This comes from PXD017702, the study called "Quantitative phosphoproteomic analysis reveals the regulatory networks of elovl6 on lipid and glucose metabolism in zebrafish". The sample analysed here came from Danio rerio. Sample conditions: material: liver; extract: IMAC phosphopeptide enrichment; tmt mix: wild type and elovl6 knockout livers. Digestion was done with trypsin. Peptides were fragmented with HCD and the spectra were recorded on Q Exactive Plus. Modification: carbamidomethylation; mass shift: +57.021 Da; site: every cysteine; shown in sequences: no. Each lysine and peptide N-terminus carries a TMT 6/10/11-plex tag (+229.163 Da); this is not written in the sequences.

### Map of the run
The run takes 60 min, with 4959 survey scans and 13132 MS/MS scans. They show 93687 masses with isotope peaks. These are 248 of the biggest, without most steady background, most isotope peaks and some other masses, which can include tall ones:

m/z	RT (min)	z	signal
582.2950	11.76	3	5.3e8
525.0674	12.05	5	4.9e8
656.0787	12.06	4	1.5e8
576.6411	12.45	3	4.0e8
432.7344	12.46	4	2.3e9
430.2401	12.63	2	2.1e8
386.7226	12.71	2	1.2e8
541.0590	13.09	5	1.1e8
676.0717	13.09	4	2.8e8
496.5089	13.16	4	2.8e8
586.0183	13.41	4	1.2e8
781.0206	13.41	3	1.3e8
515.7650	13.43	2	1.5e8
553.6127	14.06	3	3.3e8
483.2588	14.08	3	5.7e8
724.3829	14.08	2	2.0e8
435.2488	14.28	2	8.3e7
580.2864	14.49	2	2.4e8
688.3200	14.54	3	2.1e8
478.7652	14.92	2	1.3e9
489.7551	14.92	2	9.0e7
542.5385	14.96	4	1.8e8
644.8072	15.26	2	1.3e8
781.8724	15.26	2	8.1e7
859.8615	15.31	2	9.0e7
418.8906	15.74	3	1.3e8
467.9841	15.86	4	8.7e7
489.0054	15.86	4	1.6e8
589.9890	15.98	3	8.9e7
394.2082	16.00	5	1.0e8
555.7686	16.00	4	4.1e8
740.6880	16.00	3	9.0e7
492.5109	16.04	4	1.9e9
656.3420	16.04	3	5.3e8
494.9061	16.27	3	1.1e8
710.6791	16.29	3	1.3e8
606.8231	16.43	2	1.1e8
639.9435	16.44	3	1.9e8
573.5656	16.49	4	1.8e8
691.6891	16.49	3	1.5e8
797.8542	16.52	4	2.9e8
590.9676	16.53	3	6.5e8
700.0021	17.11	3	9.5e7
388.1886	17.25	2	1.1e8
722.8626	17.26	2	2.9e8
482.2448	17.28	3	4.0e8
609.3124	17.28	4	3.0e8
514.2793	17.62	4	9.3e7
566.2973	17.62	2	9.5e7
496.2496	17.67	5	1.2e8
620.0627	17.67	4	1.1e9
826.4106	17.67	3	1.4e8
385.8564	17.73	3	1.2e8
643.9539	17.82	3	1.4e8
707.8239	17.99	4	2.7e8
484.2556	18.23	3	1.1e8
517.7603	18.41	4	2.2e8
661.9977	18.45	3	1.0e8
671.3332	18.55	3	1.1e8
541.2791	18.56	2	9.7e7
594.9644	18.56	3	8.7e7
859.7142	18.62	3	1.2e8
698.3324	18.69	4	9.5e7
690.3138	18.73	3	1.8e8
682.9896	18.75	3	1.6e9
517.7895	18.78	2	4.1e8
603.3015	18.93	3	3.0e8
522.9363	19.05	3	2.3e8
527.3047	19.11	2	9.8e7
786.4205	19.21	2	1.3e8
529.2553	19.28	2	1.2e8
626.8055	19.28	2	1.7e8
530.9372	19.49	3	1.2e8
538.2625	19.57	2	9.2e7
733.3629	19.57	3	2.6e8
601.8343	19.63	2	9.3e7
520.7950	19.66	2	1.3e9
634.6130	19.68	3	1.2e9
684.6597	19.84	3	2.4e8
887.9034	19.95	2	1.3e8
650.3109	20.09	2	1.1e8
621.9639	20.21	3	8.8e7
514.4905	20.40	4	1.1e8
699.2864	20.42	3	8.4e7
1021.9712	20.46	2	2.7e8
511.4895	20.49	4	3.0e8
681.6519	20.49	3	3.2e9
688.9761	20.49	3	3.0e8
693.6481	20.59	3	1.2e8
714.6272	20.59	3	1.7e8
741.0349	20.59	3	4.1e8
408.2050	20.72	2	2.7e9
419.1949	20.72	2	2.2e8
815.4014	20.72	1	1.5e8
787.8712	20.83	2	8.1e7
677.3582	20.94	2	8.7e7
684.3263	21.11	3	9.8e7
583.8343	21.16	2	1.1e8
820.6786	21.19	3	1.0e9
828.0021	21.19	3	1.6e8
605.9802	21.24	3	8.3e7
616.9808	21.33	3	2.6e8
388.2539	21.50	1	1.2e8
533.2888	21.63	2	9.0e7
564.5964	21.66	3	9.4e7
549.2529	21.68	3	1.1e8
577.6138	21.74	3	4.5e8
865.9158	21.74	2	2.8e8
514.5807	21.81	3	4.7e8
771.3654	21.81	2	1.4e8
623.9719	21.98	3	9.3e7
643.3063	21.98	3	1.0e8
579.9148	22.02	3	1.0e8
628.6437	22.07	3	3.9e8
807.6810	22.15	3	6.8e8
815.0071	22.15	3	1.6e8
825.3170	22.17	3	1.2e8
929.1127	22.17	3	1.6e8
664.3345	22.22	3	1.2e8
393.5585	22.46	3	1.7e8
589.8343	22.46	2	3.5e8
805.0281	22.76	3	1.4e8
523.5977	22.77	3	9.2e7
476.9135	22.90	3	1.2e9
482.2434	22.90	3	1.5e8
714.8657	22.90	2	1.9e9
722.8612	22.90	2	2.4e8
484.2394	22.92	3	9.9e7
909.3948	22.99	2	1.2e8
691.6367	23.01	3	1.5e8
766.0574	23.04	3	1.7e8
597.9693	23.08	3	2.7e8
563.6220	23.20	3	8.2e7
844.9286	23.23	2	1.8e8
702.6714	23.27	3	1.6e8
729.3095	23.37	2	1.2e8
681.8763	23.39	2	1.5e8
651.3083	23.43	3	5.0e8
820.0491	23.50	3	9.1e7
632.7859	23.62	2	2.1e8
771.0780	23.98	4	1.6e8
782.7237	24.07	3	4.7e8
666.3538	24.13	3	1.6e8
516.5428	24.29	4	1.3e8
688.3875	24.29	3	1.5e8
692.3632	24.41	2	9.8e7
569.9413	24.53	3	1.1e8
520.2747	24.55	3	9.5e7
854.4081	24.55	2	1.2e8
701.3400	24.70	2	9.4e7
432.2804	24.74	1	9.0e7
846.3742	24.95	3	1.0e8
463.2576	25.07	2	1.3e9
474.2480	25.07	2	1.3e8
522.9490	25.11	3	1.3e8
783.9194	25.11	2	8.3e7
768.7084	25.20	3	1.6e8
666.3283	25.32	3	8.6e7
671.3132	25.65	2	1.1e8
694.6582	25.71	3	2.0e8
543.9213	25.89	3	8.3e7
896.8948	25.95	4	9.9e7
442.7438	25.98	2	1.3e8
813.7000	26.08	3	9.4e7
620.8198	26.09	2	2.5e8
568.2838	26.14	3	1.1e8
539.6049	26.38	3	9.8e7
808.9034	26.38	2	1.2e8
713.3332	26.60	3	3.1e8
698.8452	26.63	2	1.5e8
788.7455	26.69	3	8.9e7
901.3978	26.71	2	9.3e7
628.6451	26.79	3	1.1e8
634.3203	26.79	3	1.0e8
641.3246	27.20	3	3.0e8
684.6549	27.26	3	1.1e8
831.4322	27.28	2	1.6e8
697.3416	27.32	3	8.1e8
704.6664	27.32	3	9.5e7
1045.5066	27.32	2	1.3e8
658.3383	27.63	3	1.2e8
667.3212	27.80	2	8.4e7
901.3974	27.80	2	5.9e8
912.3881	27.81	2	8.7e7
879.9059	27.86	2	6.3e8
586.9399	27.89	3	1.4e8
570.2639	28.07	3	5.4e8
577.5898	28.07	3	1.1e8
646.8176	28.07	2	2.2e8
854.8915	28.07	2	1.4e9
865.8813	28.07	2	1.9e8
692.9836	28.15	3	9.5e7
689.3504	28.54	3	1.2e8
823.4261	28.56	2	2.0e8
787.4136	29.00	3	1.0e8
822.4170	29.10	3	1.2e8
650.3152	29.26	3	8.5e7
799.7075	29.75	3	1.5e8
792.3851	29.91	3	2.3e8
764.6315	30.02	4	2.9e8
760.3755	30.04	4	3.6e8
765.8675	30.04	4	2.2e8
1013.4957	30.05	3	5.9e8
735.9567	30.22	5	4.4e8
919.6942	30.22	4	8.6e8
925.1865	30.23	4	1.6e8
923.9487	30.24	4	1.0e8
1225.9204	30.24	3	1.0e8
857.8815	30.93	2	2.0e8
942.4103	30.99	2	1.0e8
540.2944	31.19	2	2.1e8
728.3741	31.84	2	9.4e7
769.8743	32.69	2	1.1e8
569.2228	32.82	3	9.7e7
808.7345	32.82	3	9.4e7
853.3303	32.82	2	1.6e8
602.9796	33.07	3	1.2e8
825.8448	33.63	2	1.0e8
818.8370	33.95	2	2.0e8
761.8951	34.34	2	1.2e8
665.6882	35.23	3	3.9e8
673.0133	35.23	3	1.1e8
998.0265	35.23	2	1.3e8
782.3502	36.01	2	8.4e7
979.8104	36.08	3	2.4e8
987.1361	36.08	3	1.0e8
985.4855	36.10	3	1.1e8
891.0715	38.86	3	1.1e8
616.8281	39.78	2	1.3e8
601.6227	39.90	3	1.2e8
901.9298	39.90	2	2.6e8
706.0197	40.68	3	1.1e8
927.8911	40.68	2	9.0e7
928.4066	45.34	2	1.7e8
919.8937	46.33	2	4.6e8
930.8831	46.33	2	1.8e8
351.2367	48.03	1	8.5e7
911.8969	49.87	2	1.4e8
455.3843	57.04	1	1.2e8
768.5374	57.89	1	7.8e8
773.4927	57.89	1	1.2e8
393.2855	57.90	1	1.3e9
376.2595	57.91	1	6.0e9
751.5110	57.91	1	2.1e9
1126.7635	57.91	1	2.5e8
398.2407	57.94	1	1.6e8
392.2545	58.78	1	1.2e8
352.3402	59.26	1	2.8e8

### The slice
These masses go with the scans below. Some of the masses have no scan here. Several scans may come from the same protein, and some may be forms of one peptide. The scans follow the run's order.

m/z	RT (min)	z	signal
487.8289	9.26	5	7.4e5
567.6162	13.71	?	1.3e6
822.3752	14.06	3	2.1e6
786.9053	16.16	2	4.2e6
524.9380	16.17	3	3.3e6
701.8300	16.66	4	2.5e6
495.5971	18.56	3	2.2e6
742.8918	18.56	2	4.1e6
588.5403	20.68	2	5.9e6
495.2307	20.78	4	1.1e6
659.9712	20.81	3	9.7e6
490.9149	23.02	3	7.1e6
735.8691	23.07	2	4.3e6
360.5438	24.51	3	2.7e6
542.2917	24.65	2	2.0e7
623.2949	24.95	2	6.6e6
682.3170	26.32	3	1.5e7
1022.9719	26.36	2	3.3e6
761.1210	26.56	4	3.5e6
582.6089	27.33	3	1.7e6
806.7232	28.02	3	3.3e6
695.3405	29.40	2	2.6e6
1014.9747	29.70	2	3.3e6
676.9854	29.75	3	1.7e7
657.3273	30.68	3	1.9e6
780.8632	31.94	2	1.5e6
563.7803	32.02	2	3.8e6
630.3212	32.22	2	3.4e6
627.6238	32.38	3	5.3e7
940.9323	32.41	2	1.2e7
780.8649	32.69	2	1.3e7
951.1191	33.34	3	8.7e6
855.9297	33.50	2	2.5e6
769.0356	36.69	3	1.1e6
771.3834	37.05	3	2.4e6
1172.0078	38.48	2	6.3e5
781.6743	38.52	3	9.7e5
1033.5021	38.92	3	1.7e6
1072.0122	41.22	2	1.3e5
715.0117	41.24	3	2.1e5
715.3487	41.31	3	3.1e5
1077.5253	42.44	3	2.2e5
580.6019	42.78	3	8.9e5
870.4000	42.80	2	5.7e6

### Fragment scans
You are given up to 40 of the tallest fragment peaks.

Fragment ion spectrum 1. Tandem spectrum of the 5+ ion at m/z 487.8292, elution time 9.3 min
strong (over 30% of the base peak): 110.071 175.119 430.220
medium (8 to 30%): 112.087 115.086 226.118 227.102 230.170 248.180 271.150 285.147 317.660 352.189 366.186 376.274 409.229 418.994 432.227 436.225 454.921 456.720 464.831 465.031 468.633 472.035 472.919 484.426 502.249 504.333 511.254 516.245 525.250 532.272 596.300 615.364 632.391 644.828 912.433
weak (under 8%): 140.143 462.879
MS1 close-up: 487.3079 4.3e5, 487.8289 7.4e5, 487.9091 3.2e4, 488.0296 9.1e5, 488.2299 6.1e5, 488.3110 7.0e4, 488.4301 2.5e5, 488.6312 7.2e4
Interpretation: SDHTQNHPQENVSRS[+79.9663]PHR (more likely than not, 75%); SDHTQNHPQENVS[+79.9663]RSPHR (less likely, 10%)
Positional isomers that this scan does not fully resolve.
Protein: Splicing factor U2AF subunit (u2af2b, A0A0R4IMP0)
Annotation for the leading candidate: 175.119 y1, 409.229 y3, 462.879 y11³⁺, 432.227 b2, 285.147 b3²⁺, 912.433 b6, 456.720 b6²⁺, 525.250 b7²⁺, 532.272 y9-H3PO4²⁺, 596.300 y10-H3PO4²⁺, 644.828 y11-H3PO4²⁺, 516.245 b7-H2O²⁺, 484.426 parent-NH3⁵⁺, 226.118 PQ internal, 110.071 imm H, 112.087 imm R-NH3, 230.170 tag ion

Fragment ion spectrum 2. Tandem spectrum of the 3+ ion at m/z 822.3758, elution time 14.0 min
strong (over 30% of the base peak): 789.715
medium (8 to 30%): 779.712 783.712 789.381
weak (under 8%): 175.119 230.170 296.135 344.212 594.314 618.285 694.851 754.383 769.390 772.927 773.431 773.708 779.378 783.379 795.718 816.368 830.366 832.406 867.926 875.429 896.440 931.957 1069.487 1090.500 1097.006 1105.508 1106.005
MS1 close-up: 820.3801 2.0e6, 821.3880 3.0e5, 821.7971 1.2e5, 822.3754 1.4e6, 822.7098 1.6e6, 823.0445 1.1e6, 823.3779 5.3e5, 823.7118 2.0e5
Interpretation: NNCPDKGGSSSTAGASS[+79.9663]SSR (less likely, 30%); NNCPDKGGSSSTAGASSSS[+79.9663]R (less likely, 25%); NNCPDKGGSSSTAGASSS[+79.9663]SR (less likely, 25%); NNCPDKGGSSSTAGAS[+79.9663]SSSR (less likely, 20%)
Positional isomers that this scan does not fully resolve.
Protein: E3 ubiquitin-protein ligase (hectd1, A0A8M3AJX0)
Annotation for the leading candidate: 175.119 y1, 344.212 b1, 618.285 b3, 830.366 b5, 594.314 b6²⁺, 694.851 b9²⁺, 832.406 b12²⁺, 867.926 b13²⁺, 896.440 b14²⁺, 931.957 b15²⁺, 769.390 y15-H3PO4²⁺, 875.429 y17-H3PO4²⁺, 1097.006 b19-H3PO4²⁺, 789.715 parent-H3PO4³⁺, 816.368 parent-H2O³⁺, 230.170 tag ion

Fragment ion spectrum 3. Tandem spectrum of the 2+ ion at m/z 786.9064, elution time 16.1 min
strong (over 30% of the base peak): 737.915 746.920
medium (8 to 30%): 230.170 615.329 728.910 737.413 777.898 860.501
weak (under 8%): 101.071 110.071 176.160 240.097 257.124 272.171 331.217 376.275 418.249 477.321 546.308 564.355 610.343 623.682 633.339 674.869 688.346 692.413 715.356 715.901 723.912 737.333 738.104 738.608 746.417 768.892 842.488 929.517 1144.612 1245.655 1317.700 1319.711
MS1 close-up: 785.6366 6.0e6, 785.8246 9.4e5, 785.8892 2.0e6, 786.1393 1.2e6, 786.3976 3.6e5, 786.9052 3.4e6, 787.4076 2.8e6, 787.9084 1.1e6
Interpretation: TSQS[+79.9663]PAQSTK (almost certain, 99%)
Protein: Histone-lysine N-methyltransferase 2C (kmt2ca, A0A8M2B9E0)
Annotation: 376.275 y1, 477.321 y2, 564.355 y3, 692.413 y4, 860.501 y6, 331.217 b1, 418.249 b2, 546.308 b3, 746.417 y5-NH3, 842.488 y6-H2O, 929.517 y7-H3PO4, 1144.612 y9-H3PO4, 615.329 b4-H3PO4, 737.915 parent-H3PO4²⁺, 777.898 parent-H2O²⁺, 101.071 imm Q, 230.170 tag ion

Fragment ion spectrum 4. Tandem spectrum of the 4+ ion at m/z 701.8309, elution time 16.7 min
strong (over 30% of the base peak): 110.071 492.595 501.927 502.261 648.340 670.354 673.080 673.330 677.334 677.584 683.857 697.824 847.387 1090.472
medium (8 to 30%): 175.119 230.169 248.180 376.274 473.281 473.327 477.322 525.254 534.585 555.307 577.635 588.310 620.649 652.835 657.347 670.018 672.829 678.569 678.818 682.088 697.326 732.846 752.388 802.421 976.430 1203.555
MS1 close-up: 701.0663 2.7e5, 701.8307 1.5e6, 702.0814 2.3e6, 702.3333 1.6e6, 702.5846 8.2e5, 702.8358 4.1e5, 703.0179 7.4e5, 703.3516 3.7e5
Interpretation: S[+79.9663]NKHSDADAHLNEGSDDVAQR (about even, 55%); SNKHS[+79.9663]DADAHLNEGSDDVAQR (about even, 40%)
Positional isomers that this scan does not fully resolve.
Protein: Thymocyte nuclear protein 1 (thyn1, Q6PFL8)
Annotation for the leading candidate: 175.119 y1, 473.281 y4, 588.310 y5, 847.387 y8, 976.430 y9, 1090.472 y10, 1203.555 y11, 697.326 b8²⁺, 732.846 b9²⁺, 534.585 b10³⁺, 555.307 b6-H3PO4²⁺, 648.340 b8-H3PO4²⁺, 683.857 b9-H3PO4²⁺, 752.388 b10-H3PO4²⁺, 677.334 parent-H3PO4⁴⁺, 110.071 imm H, 230.169 tag ion, 677.584 parent-H3PO4⁴⁺ M+1, 697.824 b8²⁺ M+1

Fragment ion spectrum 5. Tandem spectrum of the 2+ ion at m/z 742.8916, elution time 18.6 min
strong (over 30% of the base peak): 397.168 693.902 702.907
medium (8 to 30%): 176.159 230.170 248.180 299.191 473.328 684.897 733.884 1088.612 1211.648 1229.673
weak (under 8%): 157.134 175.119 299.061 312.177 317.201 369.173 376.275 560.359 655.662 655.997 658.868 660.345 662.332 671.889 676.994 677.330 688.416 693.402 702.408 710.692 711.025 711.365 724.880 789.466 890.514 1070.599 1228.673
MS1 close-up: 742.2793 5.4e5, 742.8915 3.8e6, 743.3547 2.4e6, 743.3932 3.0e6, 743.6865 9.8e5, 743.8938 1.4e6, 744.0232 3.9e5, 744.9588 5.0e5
Interpretation: S[+79.9663]PTTTQSPK (almost certain, 99%)
Protein: E3 ubiquitin-protein ligase TRIP12 (trip12, F1RCR6)
Annotation: 376.275 y1, 473.328 y2, 560.359 y3, 688.416 y4, 789.466 y5, 890.514 y6, 1088.612 y8, 397.168 b1, 1070.599 y8-H2O, 369.173 a1, 693.902 parent-H3PO4²⁺, 733.884 parent-H2O²⁺, 230.170 tag ion

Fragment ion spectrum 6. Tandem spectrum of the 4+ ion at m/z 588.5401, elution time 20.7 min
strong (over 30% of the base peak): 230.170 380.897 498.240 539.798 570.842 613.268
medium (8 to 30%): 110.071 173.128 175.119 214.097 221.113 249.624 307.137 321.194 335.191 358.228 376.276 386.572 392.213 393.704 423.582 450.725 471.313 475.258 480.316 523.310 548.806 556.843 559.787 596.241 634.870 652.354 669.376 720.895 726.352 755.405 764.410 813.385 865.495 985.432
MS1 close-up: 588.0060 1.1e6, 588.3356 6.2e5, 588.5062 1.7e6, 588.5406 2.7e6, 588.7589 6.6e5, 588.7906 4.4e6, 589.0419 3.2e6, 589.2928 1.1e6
Interpretation: QLS[+79.9663]ENKQGDSLN[+0.9840]GHER (highly likely, 90%)
Protein: Splicing factor U2AF subunit (u2af2b, A0A0R4IMP0)
Annotation: 175.119 y1, 221.113 y3²⁺, 498.240 y4, 249.624 y4²⁺, 613.268 y5, 307.137 y5²⁺, 726.352 y6, 813.385 y7, 985.432 y9, 358.228 b1, 471.313 b2, 596.241 y5-NH3, 669.376 b4-H3PO4, 570.842 b6-H3PO4²⁺, 634.870 b7-H3PO4²⁺, 720.895 b9-H3PO4²⁺, 764.410 b10-H3PO4²⁺, 110.071 imm H, 230.170 tag ion

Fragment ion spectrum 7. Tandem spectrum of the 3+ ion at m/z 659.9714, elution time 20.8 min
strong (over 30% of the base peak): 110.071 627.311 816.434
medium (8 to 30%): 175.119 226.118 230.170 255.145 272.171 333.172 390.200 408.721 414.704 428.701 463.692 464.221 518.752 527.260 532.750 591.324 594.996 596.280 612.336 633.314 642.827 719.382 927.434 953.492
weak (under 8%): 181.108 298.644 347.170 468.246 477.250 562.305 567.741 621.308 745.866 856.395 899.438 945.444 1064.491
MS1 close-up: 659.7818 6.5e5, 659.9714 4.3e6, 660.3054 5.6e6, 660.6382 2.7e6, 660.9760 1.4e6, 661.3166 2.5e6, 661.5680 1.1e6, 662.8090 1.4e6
Interpretation: CHS[+79.9663]PYAHPQTFAPR (almost certain, 99%)
Protein: Roquin-1a isoform X1 (rc3h1a, A0AC58IEV0)
Annotation: 175.119 y1, 272.171 y2, 591.324 y5, 719.382 y6, 816.434 y7, 408.721 y7²⁺, 953.492 y8, 477.250 y8²⁺, 642.827 y11²⁺, 390.200 b1, 527.260 b2, 255.145 y2-NH3, 468.246 y8-H2O²⁺, 745.866 y13-H3PO4²⁺, 596.280 b3-H3PO4, 298.644 b3-H3PO4²⁺, 347.170 b4-H3PO4²⁺, 856.395 b5-H3PO4, 428.701 b5-H3PO4²⁺, 927.434 b6-H3PO4, 464.221 b6-H3PO4²⁺, 1064.491 b7-H3PO4, 532.750 b7-H3PO4²⁺, 627.311 parent-H3PO4³⁺, 226.118 PQ internal, 110.071 imm H, 230.170 tag ion

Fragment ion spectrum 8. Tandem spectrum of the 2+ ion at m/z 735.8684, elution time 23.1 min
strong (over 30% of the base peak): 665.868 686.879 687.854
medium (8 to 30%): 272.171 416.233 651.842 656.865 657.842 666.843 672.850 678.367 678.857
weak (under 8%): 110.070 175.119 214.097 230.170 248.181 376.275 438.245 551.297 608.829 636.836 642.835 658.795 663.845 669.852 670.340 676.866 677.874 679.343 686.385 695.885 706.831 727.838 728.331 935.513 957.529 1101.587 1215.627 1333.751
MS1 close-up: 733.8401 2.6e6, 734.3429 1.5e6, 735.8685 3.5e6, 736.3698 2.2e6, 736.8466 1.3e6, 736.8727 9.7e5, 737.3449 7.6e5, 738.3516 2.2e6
Interpretation: ADYSLRPS[+79.9663]PR (highly likely, 90%)
Protein: Sulfotransferase (sult3st1, F1QPA8)
Annotation: 175.119 y1, 272.171 y2, 416.233 b2, 935.513 b6, 438.245 y4-H3PO4, 957.529 y8-H3PO4, 1101.587 b8-H3PO4, 551.297 a3, 686.879 parent-H3PO4²⁺, 230.170 tag ion

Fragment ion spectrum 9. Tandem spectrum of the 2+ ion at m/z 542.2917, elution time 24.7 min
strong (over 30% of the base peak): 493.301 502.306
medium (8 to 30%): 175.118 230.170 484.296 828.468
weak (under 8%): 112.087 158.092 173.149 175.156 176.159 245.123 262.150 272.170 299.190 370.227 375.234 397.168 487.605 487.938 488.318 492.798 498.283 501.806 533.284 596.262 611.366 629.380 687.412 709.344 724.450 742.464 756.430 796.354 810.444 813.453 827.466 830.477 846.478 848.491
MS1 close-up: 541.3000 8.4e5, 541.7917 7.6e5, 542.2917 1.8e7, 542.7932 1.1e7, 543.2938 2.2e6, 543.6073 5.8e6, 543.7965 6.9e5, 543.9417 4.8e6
Interpretation: S[+79.9663]AQLLSR (almost certain, 99%)
Protein: Pyruvate kinase (pklr, Q7SXK3)
Annotation: 175.118 y1, 262.150 y2, 375.234 y3, 488.318 y4, 687.412 y6, 397.168 b1, 596.262 b3, 709.344 b4, 158.092 y1-NH3, 245.123 y2-NH3, 370.227 b2-H3PO4, 498.283 b3-H3PO4, 611.366 b4-H3PO4, 724.450 b5-H3PO4, 493.301 parent-H3PO4²⁺, 533.284 parent-H2O²⁺, 112.087 imm R-NH3, 230.170 tag ion

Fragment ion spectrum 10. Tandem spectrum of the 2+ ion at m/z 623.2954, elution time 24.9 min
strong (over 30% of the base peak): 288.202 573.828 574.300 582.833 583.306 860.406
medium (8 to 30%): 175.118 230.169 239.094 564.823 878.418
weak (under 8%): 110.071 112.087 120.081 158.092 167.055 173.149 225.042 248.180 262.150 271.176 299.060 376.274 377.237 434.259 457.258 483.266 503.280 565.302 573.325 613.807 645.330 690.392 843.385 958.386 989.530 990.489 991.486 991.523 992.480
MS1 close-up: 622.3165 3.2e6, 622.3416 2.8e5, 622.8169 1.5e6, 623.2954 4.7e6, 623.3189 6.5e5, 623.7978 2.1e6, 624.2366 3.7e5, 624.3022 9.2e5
Interpretation: FGS[+79.9663]NQDIR (almost certain, 99%)
Protein: Calmodulin-regulated spectrin-associated protein 1-B (camsap1b, A5WUN7)
Annotation: 175.118 y1, 288.202 y2, 645.330 y5, 377.237 b1, 434.259 b2, 958.386 b6, 158.092 y1-NH3, 271.176 y2-NH3, 503.280 b3-H3PO4, 860.406 b6-H3PO4, 574.300 parent-H3PO4²⁺, 112.087 imm R-NH3, 120.081 imm F, 230.169 tag ion

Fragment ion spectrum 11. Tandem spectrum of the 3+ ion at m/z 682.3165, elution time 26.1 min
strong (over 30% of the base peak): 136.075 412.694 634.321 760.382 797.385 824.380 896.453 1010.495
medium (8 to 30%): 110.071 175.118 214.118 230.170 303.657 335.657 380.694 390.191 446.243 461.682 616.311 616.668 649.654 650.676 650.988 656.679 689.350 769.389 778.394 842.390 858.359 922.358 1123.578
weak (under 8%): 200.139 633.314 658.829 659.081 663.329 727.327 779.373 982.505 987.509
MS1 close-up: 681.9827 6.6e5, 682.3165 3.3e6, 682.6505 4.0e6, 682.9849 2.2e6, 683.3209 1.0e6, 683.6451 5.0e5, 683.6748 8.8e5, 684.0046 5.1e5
Interpretation: TDSTYVNIPGHQM[+15.9949]T[+79.9663]R (almost certain, 99%)
Protein: Uncharacterized protein isoform X1 (zgc:198329, A0AC58HGS0)
Annotation: 175.118 y1, 922.358 y7, 461.682 y7²⁺, 446.243 b2, 634.321 b4, 797.385 b5, 896.453 b6, 1010.495 b7, 1123.578 b8, 335.657 y5-H3PO4²⁺, 727.327 y6-H3PO4, 824.380 y7-H3PO4, 858.359 y7-CH4SO, 412.694 y7-H3PO4²⁺, 616.311 b4-H2O, 779.373 b5-H2O, 769.389 a5, 982.505 a7, 649.654 parent-H3PO4³⁺, 214.118 VN internal, 110.071 imm H, 136.075 imm Y, 230.170 tag ion

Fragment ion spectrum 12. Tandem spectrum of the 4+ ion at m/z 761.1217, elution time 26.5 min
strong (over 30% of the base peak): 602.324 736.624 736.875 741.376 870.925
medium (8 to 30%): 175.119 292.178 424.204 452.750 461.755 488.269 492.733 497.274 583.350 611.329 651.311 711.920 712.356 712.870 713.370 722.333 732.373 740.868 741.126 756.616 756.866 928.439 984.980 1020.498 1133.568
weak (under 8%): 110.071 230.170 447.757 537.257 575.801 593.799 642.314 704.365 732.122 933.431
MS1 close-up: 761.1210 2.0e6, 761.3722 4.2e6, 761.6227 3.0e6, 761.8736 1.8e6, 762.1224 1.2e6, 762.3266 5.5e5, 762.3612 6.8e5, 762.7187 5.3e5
Interpretation: RQS[+79.9663]PSHAIDPYAQMPGTPRPSPGER (highly likely, 90%)
Protein: Histone-lysine N-methyltransferase 2C (kmt2ca, A0A8M2B9E0)
Annotation: 175.119 y1, 642.314 y6, 575.801 y11²⁺, 740.868 y14²⁺, 870.925 y16²⁺, 928.439 y17²⁺, 984.980 y18²⁺, 1020.498 y19²⁺, 537.257 b7²⁺, 593.799 b8²⁺, 651.311 b9²⁺, 1133.568 y11-NH3, 583.350 b3-H3PO4, 292.178 b3-H3PO4²⁺, 424.204 b5-H2O²⁺, 452.750 b6-H3PO4²⁺, 492.733 b6-H2O²⁺, 488.269 b7-H3PO4²⁺, 602.324 b9-H3PO4²⁺, 736.624 parent-H3PO4⁴⁺, 756.616 parent-H2O⁴⁺, 756.866 parent-NH3⁴⁺, 110.071 imm H, 230.170 tag ion, 736.875 parent-H3PO4⁴⁺ M+1

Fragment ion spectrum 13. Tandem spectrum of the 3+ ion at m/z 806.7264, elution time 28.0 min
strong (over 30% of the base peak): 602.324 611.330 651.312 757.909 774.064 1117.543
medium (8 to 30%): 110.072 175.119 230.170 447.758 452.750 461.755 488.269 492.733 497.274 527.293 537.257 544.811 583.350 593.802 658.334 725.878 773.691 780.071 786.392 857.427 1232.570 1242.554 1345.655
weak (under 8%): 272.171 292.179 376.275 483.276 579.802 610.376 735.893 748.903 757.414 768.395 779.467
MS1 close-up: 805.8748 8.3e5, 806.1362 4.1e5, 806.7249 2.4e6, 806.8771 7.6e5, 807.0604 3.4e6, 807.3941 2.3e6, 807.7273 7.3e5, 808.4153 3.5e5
Against scan 12, this peptide measures about 623.30 Da lighter. The peaks in common include scan 12's b7²⁺, b8²⁺, b9²⁺ and y1.
Interpretation: RQS[+79.9663]PSHAIDPYAQMPGTPR (almost certain, 98%)
Protein: Histone-lysine N-methyltransferase 2C (kmt2ca, A0A8M2B9E0)
Annotation: 175.119 y1, 272.171 y2, 527.293 y5, 658.334 y6, 786.392 y7, 857.427 y8, 1117.543 y10, 1232.570 y11, 1345.655 y12, 537.257 b7²⁺, 593.802 b8²⁺, 651.312 b9²⁺, 583.350 b3-H3PO4, 292.179 b3-H3PO4²⁺, 452.750 b6-H3PO4²⁺, 492.733 b6-H2O²⁺, 488.269 b7-H3PO4²⁺, 544.811 b8-H3PO4²⁺, 602.324 b9-H3PO4²⁺, 774.064 parent-H3PO4³⁺, 110.072 imm H, 230.170 tag ion

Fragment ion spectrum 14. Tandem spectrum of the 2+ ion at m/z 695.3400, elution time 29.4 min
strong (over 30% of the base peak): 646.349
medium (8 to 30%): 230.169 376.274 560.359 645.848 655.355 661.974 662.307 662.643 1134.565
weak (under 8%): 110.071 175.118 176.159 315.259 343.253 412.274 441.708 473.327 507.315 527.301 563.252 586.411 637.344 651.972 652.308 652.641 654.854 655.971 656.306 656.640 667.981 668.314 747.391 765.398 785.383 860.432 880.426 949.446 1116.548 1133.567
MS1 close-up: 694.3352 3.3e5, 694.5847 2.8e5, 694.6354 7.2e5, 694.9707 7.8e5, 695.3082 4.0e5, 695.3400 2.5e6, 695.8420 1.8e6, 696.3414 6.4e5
Interpretation: IS[+79.9663]DEEMK (almost certain, 99%)
Protein: Chromodomain-helicase-DNA-binding protein 9 isoform X1 (chd9, A0A8M2BGA5)
Annotation: 376.274 y1, 507.315 y2, 765.398 y4, 880.426 y5, 343.253 b1, 747.391 y4-H2O, 949.446 y6-H3PO4, 412.274 b2-H3PO4, 527.301 b3-H3PO4, 785.383 b5-H3PO4, 315.259 a1, 646.349 parent-H3PO4²⁺, 230.169 tag ion

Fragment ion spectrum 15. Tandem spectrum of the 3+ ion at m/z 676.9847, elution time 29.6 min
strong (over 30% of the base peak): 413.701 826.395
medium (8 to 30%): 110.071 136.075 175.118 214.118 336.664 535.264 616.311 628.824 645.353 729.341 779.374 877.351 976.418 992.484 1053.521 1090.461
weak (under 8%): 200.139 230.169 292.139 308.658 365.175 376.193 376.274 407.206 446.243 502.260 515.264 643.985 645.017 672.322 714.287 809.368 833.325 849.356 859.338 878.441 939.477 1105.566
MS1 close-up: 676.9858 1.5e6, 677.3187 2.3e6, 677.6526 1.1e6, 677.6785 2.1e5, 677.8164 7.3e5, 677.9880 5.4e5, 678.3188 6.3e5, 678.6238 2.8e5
Interpretation: TDS[+79.9663]TYVNIPGHQMTR (highly likely, 90%); T[+79.9663]DSTYVNIPGHQMTR (less likely, 5%)
Positional isomers that this scan does not fully resolve.
Protein: Uncharacterized protein isoform X1 (zgc:198329, A0AC58HGS0)
Annotation for the leading candidate: 175.118 y1, 407.206 y3, 535.264 y4, 672.322 y5, 336.664 y5²⁺, 729.341 y6, 365.175 y6²⁺, 826.395 y7, 413.701 y7²⁺, 939.477 y8, 1053.521 y9, 446.243 b2, 714.287 b4, 877.351 b5, 976.418 b6, 1090.461 b7, 809.368 y7-NH3, 515.264 b3-H3PO4, 616.311 b4-H3PO4, 779.374 b5-H3PO4, 859.338 b5-H2O, 878.441 b6-H3PO4, 992.484 b7-H3PO4, 1105.566 b8-H3PO4, 849.356 a5, 214.118 VN internal, 292.139 PGH internal, 110.071 imm H, 136.075 imm Y, 230.169 tag ion

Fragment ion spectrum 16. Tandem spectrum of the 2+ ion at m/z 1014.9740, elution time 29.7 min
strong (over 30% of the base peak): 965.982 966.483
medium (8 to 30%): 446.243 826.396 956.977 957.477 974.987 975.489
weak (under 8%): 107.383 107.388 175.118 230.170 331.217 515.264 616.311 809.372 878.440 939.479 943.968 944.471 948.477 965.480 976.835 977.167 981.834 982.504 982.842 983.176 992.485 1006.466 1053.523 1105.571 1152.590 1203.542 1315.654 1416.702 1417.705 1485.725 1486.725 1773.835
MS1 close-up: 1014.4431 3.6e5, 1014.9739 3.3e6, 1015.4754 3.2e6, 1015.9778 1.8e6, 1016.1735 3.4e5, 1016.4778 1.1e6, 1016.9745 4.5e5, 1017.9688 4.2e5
Same neutral mass as scan 15, at another charge and at about the same time. The peaks in common include scan 15's b2, y1, y7, y8 and y9.
Interpretation: TDS[+79.9663]TYVNIPGHQMTR (almost certain, 98%)
Protein: Uncharacterized protein isoform X1 (zgc:198329, A0AC58HGS0)
Annotation: 175.118 y1, 826.396 y7, 939.479 y8, 1053.523 y9, 1152.590 y10, 1315.654 y11, 1416.702 y12, 331.217 b1, 446.243 b2, 1203.542 b8, 809.372 y7-NH3, 1485.725 y13-H3PO4, 515.264 b3-H3PO4, 616.311 b4-H3PO4, 878.440 b6-H3PO4, 992.485 b7-H3PO4, 1105.571 b8-H3PO4, 965.982 parent-H3PO4²⁺, 1006.466 parent-NH3²⁺, 230.170 tag ion, 966.483 parent-H3PO4²⁺ M+1, 1417.705 y12 M+1, 1486.725 y13-H3PO4 M+1

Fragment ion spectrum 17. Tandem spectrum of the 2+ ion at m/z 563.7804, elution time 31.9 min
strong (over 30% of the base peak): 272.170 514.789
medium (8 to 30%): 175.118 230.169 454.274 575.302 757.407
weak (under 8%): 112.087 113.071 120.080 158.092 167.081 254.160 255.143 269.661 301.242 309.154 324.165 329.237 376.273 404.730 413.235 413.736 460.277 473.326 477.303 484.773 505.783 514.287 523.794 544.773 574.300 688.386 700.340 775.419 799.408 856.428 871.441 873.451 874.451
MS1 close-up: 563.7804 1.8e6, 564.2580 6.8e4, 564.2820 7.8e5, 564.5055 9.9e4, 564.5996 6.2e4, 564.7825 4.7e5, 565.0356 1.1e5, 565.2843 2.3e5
Interpretation: VMDLS[+79.9663]PR (almost certain, 99%)
Protein: Zinc finger homeobox protein 3 (zfhx3b, A0A8M9QI68)
Annotation: 175.118 y1, 272.170 y2, 329.237 b1, 460.277 b2, 575.302 b3, 688.386 b4, 158.092 y1-NH3, 254.160 y2-H2O, 255.143 y2-NH3, 454.274 y4-H3PO4, 700.340 y6-H3PO4, 757.407 b5-H3PO4, 301.242 a1, 514.789 parent-H3PO4²⁺, 112.087 imm R-NH3, 230.169 tag ion

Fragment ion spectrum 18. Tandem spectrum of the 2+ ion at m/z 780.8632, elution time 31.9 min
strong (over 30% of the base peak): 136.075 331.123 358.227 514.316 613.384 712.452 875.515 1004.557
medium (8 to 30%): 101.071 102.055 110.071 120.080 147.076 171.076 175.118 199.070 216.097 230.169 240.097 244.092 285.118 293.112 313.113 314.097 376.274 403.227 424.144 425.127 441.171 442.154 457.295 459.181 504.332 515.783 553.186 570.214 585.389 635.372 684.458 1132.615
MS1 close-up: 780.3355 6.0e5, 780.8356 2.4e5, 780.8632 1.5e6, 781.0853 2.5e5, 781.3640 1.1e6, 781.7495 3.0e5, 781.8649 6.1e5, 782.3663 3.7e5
Interpretation: QVGVVYEQDS[+79.9663]Q (almost certain, 99%)
Protein: Trans-1,2-dihydrobenzene-1,2-diol dehydrogenase (dhdh.1, Q7T379)
Annotation: 147.076 y1, 358.227 b1, 457.295 b2, 514.316 b3, 613.384 b4, 712.452 b5, 875.515 b6, 1004.557 b7, 1132.615 b8, 216.097 y2-H3PO4, 331.123 y3-H3PO4, 459.181 y4-H3PO4, 585.389 a4, 684.458 a5, 244.092 QD internal, 293.112 YE internal, 101.071 imm Q, 102.055 imm E, 136.075 imm Y, 230.169 tag ion

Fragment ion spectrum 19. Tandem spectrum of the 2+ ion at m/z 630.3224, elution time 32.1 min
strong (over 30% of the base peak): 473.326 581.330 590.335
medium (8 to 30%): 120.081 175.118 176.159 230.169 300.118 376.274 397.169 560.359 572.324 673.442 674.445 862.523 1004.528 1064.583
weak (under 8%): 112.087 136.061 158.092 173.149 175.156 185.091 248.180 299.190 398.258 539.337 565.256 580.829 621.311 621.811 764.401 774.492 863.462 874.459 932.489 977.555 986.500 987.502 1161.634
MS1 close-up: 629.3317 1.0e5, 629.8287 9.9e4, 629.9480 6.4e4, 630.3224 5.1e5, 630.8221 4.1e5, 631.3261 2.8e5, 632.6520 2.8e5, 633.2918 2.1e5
Interpretation: S[+79.9663]VSFQNIR (almost certain, 99%)
Protein: UPF0696 protein C11orf68 homolog (P5436, Q6NWH0)
Annotation: 175.118 y1, 764.401 y6, 863.462 y7, 397.169 b1, 158.092 y1-NH3, 398.258 b2-H3PO4, 565.256 b3-H2O, 874.459 b6-H3PO4, 581.330 parent-H3PO4²⁺, 621.311 parent-H2O²⁺, 621.811 parent-NH3²⁺, 112.087 imm R-NH3, 120.081 imm F, 230.169 tag ion

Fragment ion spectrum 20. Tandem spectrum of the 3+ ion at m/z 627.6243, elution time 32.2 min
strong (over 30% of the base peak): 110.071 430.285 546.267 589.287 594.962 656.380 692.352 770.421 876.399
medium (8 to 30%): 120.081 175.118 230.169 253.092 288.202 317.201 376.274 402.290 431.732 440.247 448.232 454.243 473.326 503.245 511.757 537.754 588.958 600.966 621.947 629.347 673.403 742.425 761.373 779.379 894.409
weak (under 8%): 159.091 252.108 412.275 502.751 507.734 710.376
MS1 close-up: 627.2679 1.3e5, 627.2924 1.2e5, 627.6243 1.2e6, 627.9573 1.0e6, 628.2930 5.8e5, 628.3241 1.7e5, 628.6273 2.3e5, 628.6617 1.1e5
Interpretation: SIPENHDS[+79.9663]PFCLR (almost certain, 99%)
Protein: DEP domain-containing MTOR-interacting protein (deptor, A0A8M2BKU4)
Annotation: 175.118 y1, 288.202 y2, 448.232 y3, 692.352 y5, 317.201 b1, 430.285 b2, 656.380 b4, 770.421 b5, 454.243 b6²⁺, 511.757 b7²⁺, 761.373 y6-H3PO4, 876.399 y7-H3PO4, 412.275 b2-H2O, 502.751 b7-H2O²⁺, 503.245 b7-NH3²⁺, 546.267 b8-H3PO4²⁺, 402.290 a2, 742.425 a5, 594.962 parent-H3PO4³⁺, 621.947 parent-NH3³⁺, 252.108 NH internal, 253.092 HD internal, 110.071 imm H, 120.081 imm F, 230.169 tag ion

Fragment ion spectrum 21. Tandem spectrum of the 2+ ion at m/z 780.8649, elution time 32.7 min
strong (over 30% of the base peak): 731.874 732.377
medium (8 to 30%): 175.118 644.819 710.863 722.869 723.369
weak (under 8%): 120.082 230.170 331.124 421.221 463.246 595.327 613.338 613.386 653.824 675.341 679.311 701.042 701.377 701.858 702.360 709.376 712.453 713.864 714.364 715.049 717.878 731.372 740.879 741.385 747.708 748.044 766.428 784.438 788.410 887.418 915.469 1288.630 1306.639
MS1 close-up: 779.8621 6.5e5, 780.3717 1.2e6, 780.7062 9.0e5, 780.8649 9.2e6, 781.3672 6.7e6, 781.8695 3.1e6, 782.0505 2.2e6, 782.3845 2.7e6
Interpretation: QVGVVYEQDS[+79.9663]Q (about even, 55%)
Protein: Trans-1,2-dihydrobenzene-1,2-diol dehydrogenase (dhdh.1, Q7T379), if the peptide is right
Annotation: 613.386 b4, 712.453 b5, 331.124 y3-H3PO4, 731.874 parent-H3PO4²⁺, 230.170 tag ion, 732.377 parent-H3PO4²⁺ M+1

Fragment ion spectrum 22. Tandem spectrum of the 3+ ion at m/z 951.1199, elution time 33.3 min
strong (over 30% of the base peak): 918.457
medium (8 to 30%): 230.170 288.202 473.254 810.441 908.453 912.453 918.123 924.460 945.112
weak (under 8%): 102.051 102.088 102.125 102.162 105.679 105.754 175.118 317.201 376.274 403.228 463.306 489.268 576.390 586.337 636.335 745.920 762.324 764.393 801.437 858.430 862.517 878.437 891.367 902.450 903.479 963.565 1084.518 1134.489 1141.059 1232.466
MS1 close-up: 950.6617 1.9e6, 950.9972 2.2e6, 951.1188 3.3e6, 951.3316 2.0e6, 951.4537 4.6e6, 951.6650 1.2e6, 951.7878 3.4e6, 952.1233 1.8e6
Interpretation: SSS[+79.9663]LGSCEDEREELTSAQLSK (about even, 60%); SS[+79.9663]SLGSCEDEREELTSAQLSK (less likely, 35%)
Positional isomers that this scan does not fully resolve.
Protein: Protein FAM13A isoform X1 (fam13a, A0AC58JWH4)
Annotation for the leading candidate: 376.274 y1, 463.306 y2, 576.390 y3, 862.517 y6, 963.565 y7, 745.920 y11²⁺, 810.441 y12²⁺, 1084.518 y17²⁺, 1141.059 y18²⁺, 317.201 b1, 1232.466 b9, 801.437 y12-H2O²⁺, 473.254 b3-H3PO4, 586.337 b4-H3PO4, 1134.489 b9-H3PO4, 918.457 parent-H3PO4³⁺, 945.112 parent-H2O³⁺, 230.170 tag ion

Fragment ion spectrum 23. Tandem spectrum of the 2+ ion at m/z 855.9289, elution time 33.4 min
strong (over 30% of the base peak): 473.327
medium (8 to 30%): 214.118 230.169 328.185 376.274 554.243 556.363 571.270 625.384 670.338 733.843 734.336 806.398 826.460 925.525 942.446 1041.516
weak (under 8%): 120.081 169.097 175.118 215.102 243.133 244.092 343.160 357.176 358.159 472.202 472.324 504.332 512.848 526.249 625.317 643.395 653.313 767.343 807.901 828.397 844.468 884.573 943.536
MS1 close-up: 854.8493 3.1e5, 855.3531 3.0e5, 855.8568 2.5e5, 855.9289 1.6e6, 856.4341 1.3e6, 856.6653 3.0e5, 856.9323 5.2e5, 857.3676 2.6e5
Interpretation: no reliable match

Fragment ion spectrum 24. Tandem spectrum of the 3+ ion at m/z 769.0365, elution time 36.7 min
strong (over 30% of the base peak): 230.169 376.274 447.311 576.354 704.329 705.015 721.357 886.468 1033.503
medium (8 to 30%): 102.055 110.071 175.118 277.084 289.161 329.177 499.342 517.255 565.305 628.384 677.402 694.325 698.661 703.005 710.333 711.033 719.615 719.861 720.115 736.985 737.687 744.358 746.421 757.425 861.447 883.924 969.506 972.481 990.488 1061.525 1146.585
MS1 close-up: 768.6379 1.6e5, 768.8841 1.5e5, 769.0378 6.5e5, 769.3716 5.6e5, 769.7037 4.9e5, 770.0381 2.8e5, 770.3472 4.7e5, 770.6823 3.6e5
Interpretation: LSQLT[+79.9663]HM[+15.9949]PLESS[+79.9663]EAK (less likely, 15%); LSQLT[+79.9663]HM[+15.9949]PLES[+79.9663]SEAK (less likely, 10%); LS[+79.9663]QLTHM[+15.9949]PLESS[+79.9663]EAK (less likely, 10%); LS[+79.9663]QLTHM[+15.9949]PLES[+79.9663]SEAK (less likely, 5%)
Positional isomers that this scan does not fully resolve.
Protein: Dynein beta chain, ciliary isoform X2 (dnah9l, A0AC58JTG8), if the peptide is right
Annotation for the leading candidate: 376.274 y1, 447.311 y2, 576.354 y3, 861.447 y6-H3PO4, 972.481 b6-NH3, 102.055 imm E, 110.071 imm H, 230.169 tag ion

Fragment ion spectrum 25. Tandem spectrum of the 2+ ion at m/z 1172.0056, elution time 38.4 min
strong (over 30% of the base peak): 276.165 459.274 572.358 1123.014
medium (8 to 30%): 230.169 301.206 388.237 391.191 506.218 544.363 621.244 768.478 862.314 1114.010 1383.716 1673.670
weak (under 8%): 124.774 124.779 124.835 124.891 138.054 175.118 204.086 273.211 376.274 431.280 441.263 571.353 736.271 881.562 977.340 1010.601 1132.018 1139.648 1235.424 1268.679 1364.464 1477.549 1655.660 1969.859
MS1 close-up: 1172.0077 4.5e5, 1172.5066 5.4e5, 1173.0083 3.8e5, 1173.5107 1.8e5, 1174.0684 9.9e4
Interpretation: ASAIPVIEEEDGS[+79.9663]DDDDTR (almost certain, 99%)
Protein: a variant or close relative of Protein FAM13A isoform X1 (fam13a, A0AC58JWH4)
Annotation: 175.118 y1, 276.165 y2, 391.191 y3, 506.218 y4, 621.244 y5, 736.271 y6, 301.206 b1, 388.237 b2, 459.274 b3, 572.358 b4, 768.478 b6, 881.562 b7, 1010.601 b8, 1139.648 b9, 1268.679 b10, 1383.716 b11, 862.314 y8-H3PO4, 977.340 y9-H3PO4, 1235.424 y11-H3PO4, 1364.464 y12-H3PO4, 1477.549 y13-H3PO4, 1673.670 y15-H3PO4, 441.263 b3-H2O, 1969.859 b17-H3PO4, 273.211 a1, 431.280 a3, 544.363 a4, 1123.014 parent-H3PO4²⁺, 230.169 tag ion

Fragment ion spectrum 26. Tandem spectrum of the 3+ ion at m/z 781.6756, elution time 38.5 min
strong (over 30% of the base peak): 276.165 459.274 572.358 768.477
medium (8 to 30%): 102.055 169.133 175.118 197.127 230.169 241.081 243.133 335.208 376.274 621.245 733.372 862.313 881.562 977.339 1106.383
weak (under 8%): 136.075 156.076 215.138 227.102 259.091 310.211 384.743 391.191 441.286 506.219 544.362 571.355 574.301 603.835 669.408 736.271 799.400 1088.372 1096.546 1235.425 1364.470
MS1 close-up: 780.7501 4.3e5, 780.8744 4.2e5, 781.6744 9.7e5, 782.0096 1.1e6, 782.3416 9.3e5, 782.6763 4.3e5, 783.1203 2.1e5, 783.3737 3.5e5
The same neutral mass as scan 25, at another charge and at about the same time. The peaks in common include scan 25's b6, b7, y1, y2, y3, y4, y5 and y6.
Interpretation: ASAIPVIEEEDGS[+79.9663]DDDDTR (almost certain, 99%)
Protein: a variant or close relative of Protein FAM13A isoform X1 (fam13a, A0AC58JWH4)
Annotation: 175.118 y1, 276.165 y2, 391.191 y3, 506.219 y4, 621.245 y5, 736.271 y6, 459.274 b3, 572.358 b4, 669.408 b5, 768.477 b6, 881.562 b7, 862.313 y8-H3PO4, 977.339 y9-H3PO4, 1106.383 y10-H3PO4, 1235.425 y11-H3PO4, 1364.470 y12-H3PO4, 544.362 a4, 169.133 PV-CO internal, 197.127 PV internal, 215.138 IE-CO internal, 241.081 EE-H2O internal, 243.133 IE internal, 259.091 EE internal, 310.211 IPV internal, 102.055 imm E, 230.169 tag ion

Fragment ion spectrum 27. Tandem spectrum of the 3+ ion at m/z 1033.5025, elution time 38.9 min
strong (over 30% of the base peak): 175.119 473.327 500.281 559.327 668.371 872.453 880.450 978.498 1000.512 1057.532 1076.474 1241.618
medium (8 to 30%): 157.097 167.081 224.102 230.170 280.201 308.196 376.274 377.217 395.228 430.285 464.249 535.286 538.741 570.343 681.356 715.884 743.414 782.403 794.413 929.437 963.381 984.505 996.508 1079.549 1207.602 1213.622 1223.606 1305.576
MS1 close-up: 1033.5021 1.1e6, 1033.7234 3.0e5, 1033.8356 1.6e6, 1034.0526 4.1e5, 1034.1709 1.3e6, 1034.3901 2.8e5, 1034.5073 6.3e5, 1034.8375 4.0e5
Interpretation: SLEPSEQGPSPPLSSAGATPSGS[+79.9663]PAPLDR (almost certain, 98%)
Protein: Histone-lysine N-methyltransferase 2C (kmt2ca, A0A8M2B9E0)
Annotation: 175.119 y1, 500.281 y4, 668.371 y6, 1076.474 y10, 538.741 y10²⁺, 1305.576 y13, 929.437 y19²⁺, 430.285 b2, 559.327 b3, 743.414 b5, 872.453 b6, 1000.512 b7, 1057.532 b8, 1241.618 b10, 794.413 y8-H3PO4, 978.498 y10-H3PO4, 1079.549 y11-H3PO4, 1207.602 y13-H3PO4, 880.450 y19-H3PO4²⁺, 1223.606 b10-H2O, 1213.622 a10, 308.196 PPL internal, 395.228 SPPL internal, 230.170 tag ion

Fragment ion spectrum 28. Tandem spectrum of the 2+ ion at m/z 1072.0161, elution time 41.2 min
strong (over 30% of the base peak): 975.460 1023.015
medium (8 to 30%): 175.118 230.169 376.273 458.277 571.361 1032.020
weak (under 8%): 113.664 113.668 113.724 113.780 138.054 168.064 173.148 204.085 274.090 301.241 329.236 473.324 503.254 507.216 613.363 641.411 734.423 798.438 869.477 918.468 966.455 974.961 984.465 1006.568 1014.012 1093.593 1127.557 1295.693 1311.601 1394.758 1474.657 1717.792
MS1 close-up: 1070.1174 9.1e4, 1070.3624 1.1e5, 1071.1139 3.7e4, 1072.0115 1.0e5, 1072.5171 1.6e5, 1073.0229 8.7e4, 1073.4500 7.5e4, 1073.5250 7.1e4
Interpretation: VELYS[+79.9663]DEEAGGAPLVER (almost certain, 99%)
Protein: IKAROS family zinc finger 4 (ikzf4, A0A8M3AMX3)
Annotation: 175.118 y1, 613.363 y5, 798.438 y8, 869.477 y9, 1127.557 y11, 329.236 b1, 458.277 b2, 571.361 b3, 734.423 b4, 1311.601 y13-H3PO4, 1474.657 y14-H3PO4, 918.468 b6-H3PO4, 301.241 a1, 1023.015 parent-H3PO4²⁺, 230.169 tag ion

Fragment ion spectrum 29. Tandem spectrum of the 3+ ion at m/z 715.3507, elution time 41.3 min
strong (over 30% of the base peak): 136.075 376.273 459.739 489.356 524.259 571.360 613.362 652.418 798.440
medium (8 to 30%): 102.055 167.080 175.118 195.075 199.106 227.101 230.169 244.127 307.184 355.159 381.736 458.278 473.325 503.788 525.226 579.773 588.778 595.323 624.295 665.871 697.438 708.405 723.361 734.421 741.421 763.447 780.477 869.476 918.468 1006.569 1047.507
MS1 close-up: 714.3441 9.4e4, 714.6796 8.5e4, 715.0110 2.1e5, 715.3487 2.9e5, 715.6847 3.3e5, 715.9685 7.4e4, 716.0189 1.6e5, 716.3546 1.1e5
Interpretation: VELYS[+79.9663]DEEAGGAPLVER as its M+1 isotope (almost certain, 99%)
Protein: IKAROS family zinc finger 4 (ikzf4, A0A8M3AMX3)
Annotation: 175.118 y1, 613.362 y5, 307.184 y5²⁺, 741.421 y7, 798.440 y8, 869.476 y9, 458.278 b2, 571.360 b3, 734.421 b4, 918.468 b6-H3PO4, 1047.507 b7-H3PO4, 102.055 imm E, 136.075 imm Y, 230.169 tag ion

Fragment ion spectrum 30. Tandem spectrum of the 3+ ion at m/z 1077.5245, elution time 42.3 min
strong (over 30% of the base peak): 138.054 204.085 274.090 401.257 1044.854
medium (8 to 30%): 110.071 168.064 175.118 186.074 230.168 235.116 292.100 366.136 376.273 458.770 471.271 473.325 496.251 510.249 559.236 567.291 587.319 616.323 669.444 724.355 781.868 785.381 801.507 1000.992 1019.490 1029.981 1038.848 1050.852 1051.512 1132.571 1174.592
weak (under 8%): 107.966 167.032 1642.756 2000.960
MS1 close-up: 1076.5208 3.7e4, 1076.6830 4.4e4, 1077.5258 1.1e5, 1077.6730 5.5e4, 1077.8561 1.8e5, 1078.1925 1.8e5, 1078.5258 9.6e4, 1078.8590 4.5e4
Interpretation: IEDS[+79.9663]EPHIPLIDDTDAEDDAPTKR (highly likely, 90%)
Protein: Plasma membrane calcium-transporting ATPase 1 isoform X1 (atp2b1a, A0AC58J5Q6)
Annotation: 175.118 y1, 801.507 y5, 401.257 y5²⁺, 458.770 y6²⁺, 616.323 y9²⁺, 724.355 y11²⁺, 781.868 y12²⁺, 1000.992 y16²⁺, 1174.592 y19²⁺, 587.319 b3, 559.236 b7²⁺, 785.381 b5-H3PO4, 1019.490 b7-H3PO4, 510.249 b7-H3PO4²⁺, 1132.571 b8-H3PO4, 1044.854 parent-H3PO4³⁺, 235.116 PH internal, 110.071 imm H, 230.168 tag ion

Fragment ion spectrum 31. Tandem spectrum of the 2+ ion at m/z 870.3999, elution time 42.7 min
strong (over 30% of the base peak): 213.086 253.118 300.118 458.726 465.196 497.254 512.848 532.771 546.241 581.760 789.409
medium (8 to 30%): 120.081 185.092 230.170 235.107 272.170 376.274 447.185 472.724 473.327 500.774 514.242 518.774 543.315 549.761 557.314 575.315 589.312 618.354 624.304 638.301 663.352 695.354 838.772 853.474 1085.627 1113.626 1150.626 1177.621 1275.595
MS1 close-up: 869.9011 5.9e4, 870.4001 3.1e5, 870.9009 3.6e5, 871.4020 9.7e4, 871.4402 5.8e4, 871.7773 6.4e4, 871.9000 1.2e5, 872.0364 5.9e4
Interpretation: RYS[+79.9663]EVM[+15.9949]ALPDSF (highly likely, 85%)
Protein: Pyruvate kinase (pklr, Q7SXK3)
Annotation: 253.118 y2, 465.196 y4, 546.241 b6²⁺, 581.760 b7²⁺, 1275.595 b8, 638.301 b8²⁺, 235.107 y2-H2O, 447.185 y4-H2O, 618.354 b3-H3PO4, 497.254 b6-H3PO4²⁺, 532.771 b7-H3PO4²⁺, 1177.621 b8-H3PO4, 589.312 b8-H3PO4²⁺, 695.354 b10-H3PO4²⁺, 185.092 PD-CO internal, 213.086 PD internal, 300.118 PDS internal, 120.081 imm F, 230.170 tag ion

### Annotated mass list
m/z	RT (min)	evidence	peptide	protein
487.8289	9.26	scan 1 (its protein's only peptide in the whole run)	SDHTQNHPQENVSRS[+79.9663]PHR (site uncertain)	u2af2b (rests on one peptide)
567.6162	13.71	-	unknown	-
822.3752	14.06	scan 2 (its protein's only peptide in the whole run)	NNCPDKGGSSSTAGASS[+79.9663]SSR (site uncertain)	hectd1 (rests on one peptide)
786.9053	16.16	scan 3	TSQS[+79.9663]PAQSTK	kmt2ca
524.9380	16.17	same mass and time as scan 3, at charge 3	TSQS[+79.9663]PAQSTK	kmt2ca
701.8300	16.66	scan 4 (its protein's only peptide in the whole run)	S[+79.9663]NKHSDADAHLNEGSDDVAQR (site uncertain)	thyn1 (rests on one peptide)
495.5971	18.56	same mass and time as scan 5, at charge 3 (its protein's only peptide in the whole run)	S[+79.9663]PTTTQSPK	trip12 (rests on one peptide)
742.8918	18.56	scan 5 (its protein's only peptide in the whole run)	S[+79.9663]PTTTQSPK	trip12 (rests on one peptide)
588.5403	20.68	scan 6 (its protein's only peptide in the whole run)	QLS[+79.9663]ENKQGDSLN[+0.9840]GHER	u2af2b (rests on one peptide)
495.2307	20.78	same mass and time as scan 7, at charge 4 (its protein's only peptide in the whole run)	CHS[+79.9663]PYAHPQTFAPR	rc3h1a (rests on one peptide)
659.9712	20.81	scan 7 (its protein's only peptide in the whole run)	CHS[+79.9663]PYAHPQTFAPR	rc3h1a (rests on one peptide)
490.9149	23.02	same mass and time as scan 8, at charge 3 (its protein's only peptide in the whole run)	ADYSLRPS[+79.9663]PR	sult3st1 (rests on one peptide)
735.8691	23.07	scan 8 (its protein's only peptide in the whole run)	ADYSLRPS[+79.9663]PR	sult3st1 (rests on one peptide)
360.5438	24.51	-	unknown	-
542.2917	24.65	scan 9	S[+79.9663]AQLLSR	pklr
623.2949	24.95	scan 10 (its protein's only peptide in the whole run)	FGS[+79.9663]NQDIR	camsap1b (rests on one peptide)
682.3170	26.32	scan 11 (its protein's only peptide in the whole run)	TDSTYVNIPGHQM[+15.9949]T[+79.9663]R	Uncharacterized protein isoform X1 (A0AC58HGS0) (rests on one peptide)
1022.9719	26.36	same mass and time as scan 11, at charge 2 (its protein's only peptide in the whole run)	TDSTYVNIPGHQM[+15.9949]T[+79.9663]R	Uncharacterized protein isoform X1 (A0AC58HGS0) (rests on one peptide)
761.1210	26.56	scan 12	RQS[+79.9663]PSHAIDPYAQMPGTPRPSPGER	kmt2ca
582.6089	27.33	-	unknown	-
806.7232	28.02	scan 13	RQS[+79.9663]PSHAIDPYAQMPGTPR	kmt2ca
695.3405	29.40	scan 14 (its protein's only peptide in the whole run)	IS[+79.9663]DEEMK	chd9 (rests on one peptide)
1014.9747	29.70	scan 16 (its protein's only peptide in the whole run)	TDS[+79.9663]TYVNIPGHQMTR	Uncharacterized protein isoform X1 (A0AC58HGS0) (rests on one peptide)
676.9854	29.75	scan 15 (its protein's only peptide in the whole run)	TDS[+79.9663]TYVNIPGHQMTR (site uncertain)	Uncharacterized protein isoform X1 (A0AC58HGS0) (rests on one peptide)
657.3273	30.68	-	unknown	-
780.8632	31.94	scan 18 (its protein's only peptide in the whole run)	QVGVVYEQDS[+79.9663]Q	dhdh.1 (rests on one peptide)
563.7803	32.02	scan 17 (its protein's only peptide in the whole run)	VMDLS[+79.9663]PR	zfhx3b (rests on one peptide)
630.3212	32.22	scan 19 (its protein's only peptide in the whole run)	S[+79.9663]VSFQNIR	P5436 (rests on one peptide)
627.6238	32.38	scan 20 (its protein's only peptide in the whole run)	SIPENHDS[+79.9663]PFCLR	deptor (rests on one peptide)
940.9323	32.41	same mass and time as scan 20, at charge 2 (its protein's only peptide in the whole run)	SIPENHDS[+79.9663]PFCLR	deptor (rests on one peptide)
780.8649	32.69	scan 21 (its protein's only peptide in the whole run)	QVGVVYEQDS[+79.9663]Q (uncertain)	dhdh.1, if the peptide is right (rests on one peptide)
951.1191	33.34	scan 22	SSS[+79.9663]LGSCEDEREELTSAQLSK (site uncertain)	fam13a
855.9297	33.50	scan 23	unknown	-
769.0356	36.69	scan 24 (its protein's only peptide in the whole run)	LSQLT[+79.9663]HM[+15.9949]PLESS[+79.9663]EAK (only a guess)	dnah9l, if the peptide is right (rests on one peptide)
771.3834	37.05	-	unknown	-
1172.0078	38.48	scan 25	ASAIPVIEEEDGS[+79.9663]DDDDTR	a variant or close relative of fam13a
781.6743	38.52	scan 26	ASAIPVIEEEDGS[+79.9663]DDDDTR	a variant or close relative of fam13a
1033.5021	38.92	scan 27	SLEPSEQGPSPPLSSAGATPSGS[+79.9663]PAPLDR	kmt2ca
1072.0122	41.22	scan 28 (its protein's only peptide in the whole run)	VELYS[+79.9663]DEEAGGAPLVER	ikzf4 (rests on one peptide)
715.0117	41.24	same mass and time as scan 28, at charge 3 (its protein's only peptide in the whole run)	VELYS[+79.9663]DEEAGGAPLVER	ikzf4 (rests on one peptide)
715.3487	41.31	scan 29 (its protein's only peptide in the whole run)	VELYS[+79.9663]DEEAGGAPLVER as its M+1 isotope	ikzf4 (rests on one peptide)
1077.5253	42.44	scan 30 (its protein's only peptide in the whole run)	IEDS[+79.9663]EPHIPLIDDTDAEDDAPTKR	atp2b1a (rests on one peptide)
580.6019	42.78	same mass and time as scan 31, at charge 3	RYS[+79.9663]EVM[+15.9949]ALPDSF	pklr
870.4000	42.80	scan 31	RYS[+79.9663]EVM[+15.9949]ALPDSF	pklr

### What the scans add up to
- Scans 1 and 6: 2 peptides of Splicing factor U2AF subunit (u2af2b, A0A0R4IMP0). These scans cover residues 10-25 and 68-85 of its 480 residues.
- Scans 3, 12, 13 and 27: 4 peptides of Histone-lysine N-methyltransferase 2C (kmt2ca, A0A8M2B9E0). These scans cover residues 7-35, 2237-2261 and 3764-3773 of its 4958 residues.
- Scans 9 and 31: 2 peptides of Pyruvate kinase (pklr, Q7SXK3). These scans cover residues 7-18 and 444-450 of its 538 residues.
- Scans 22, 25 and 26: 2 peptides of Protein FAM13A isoform X1 (fam13a, A0AC58JWH4) or of its close relatives.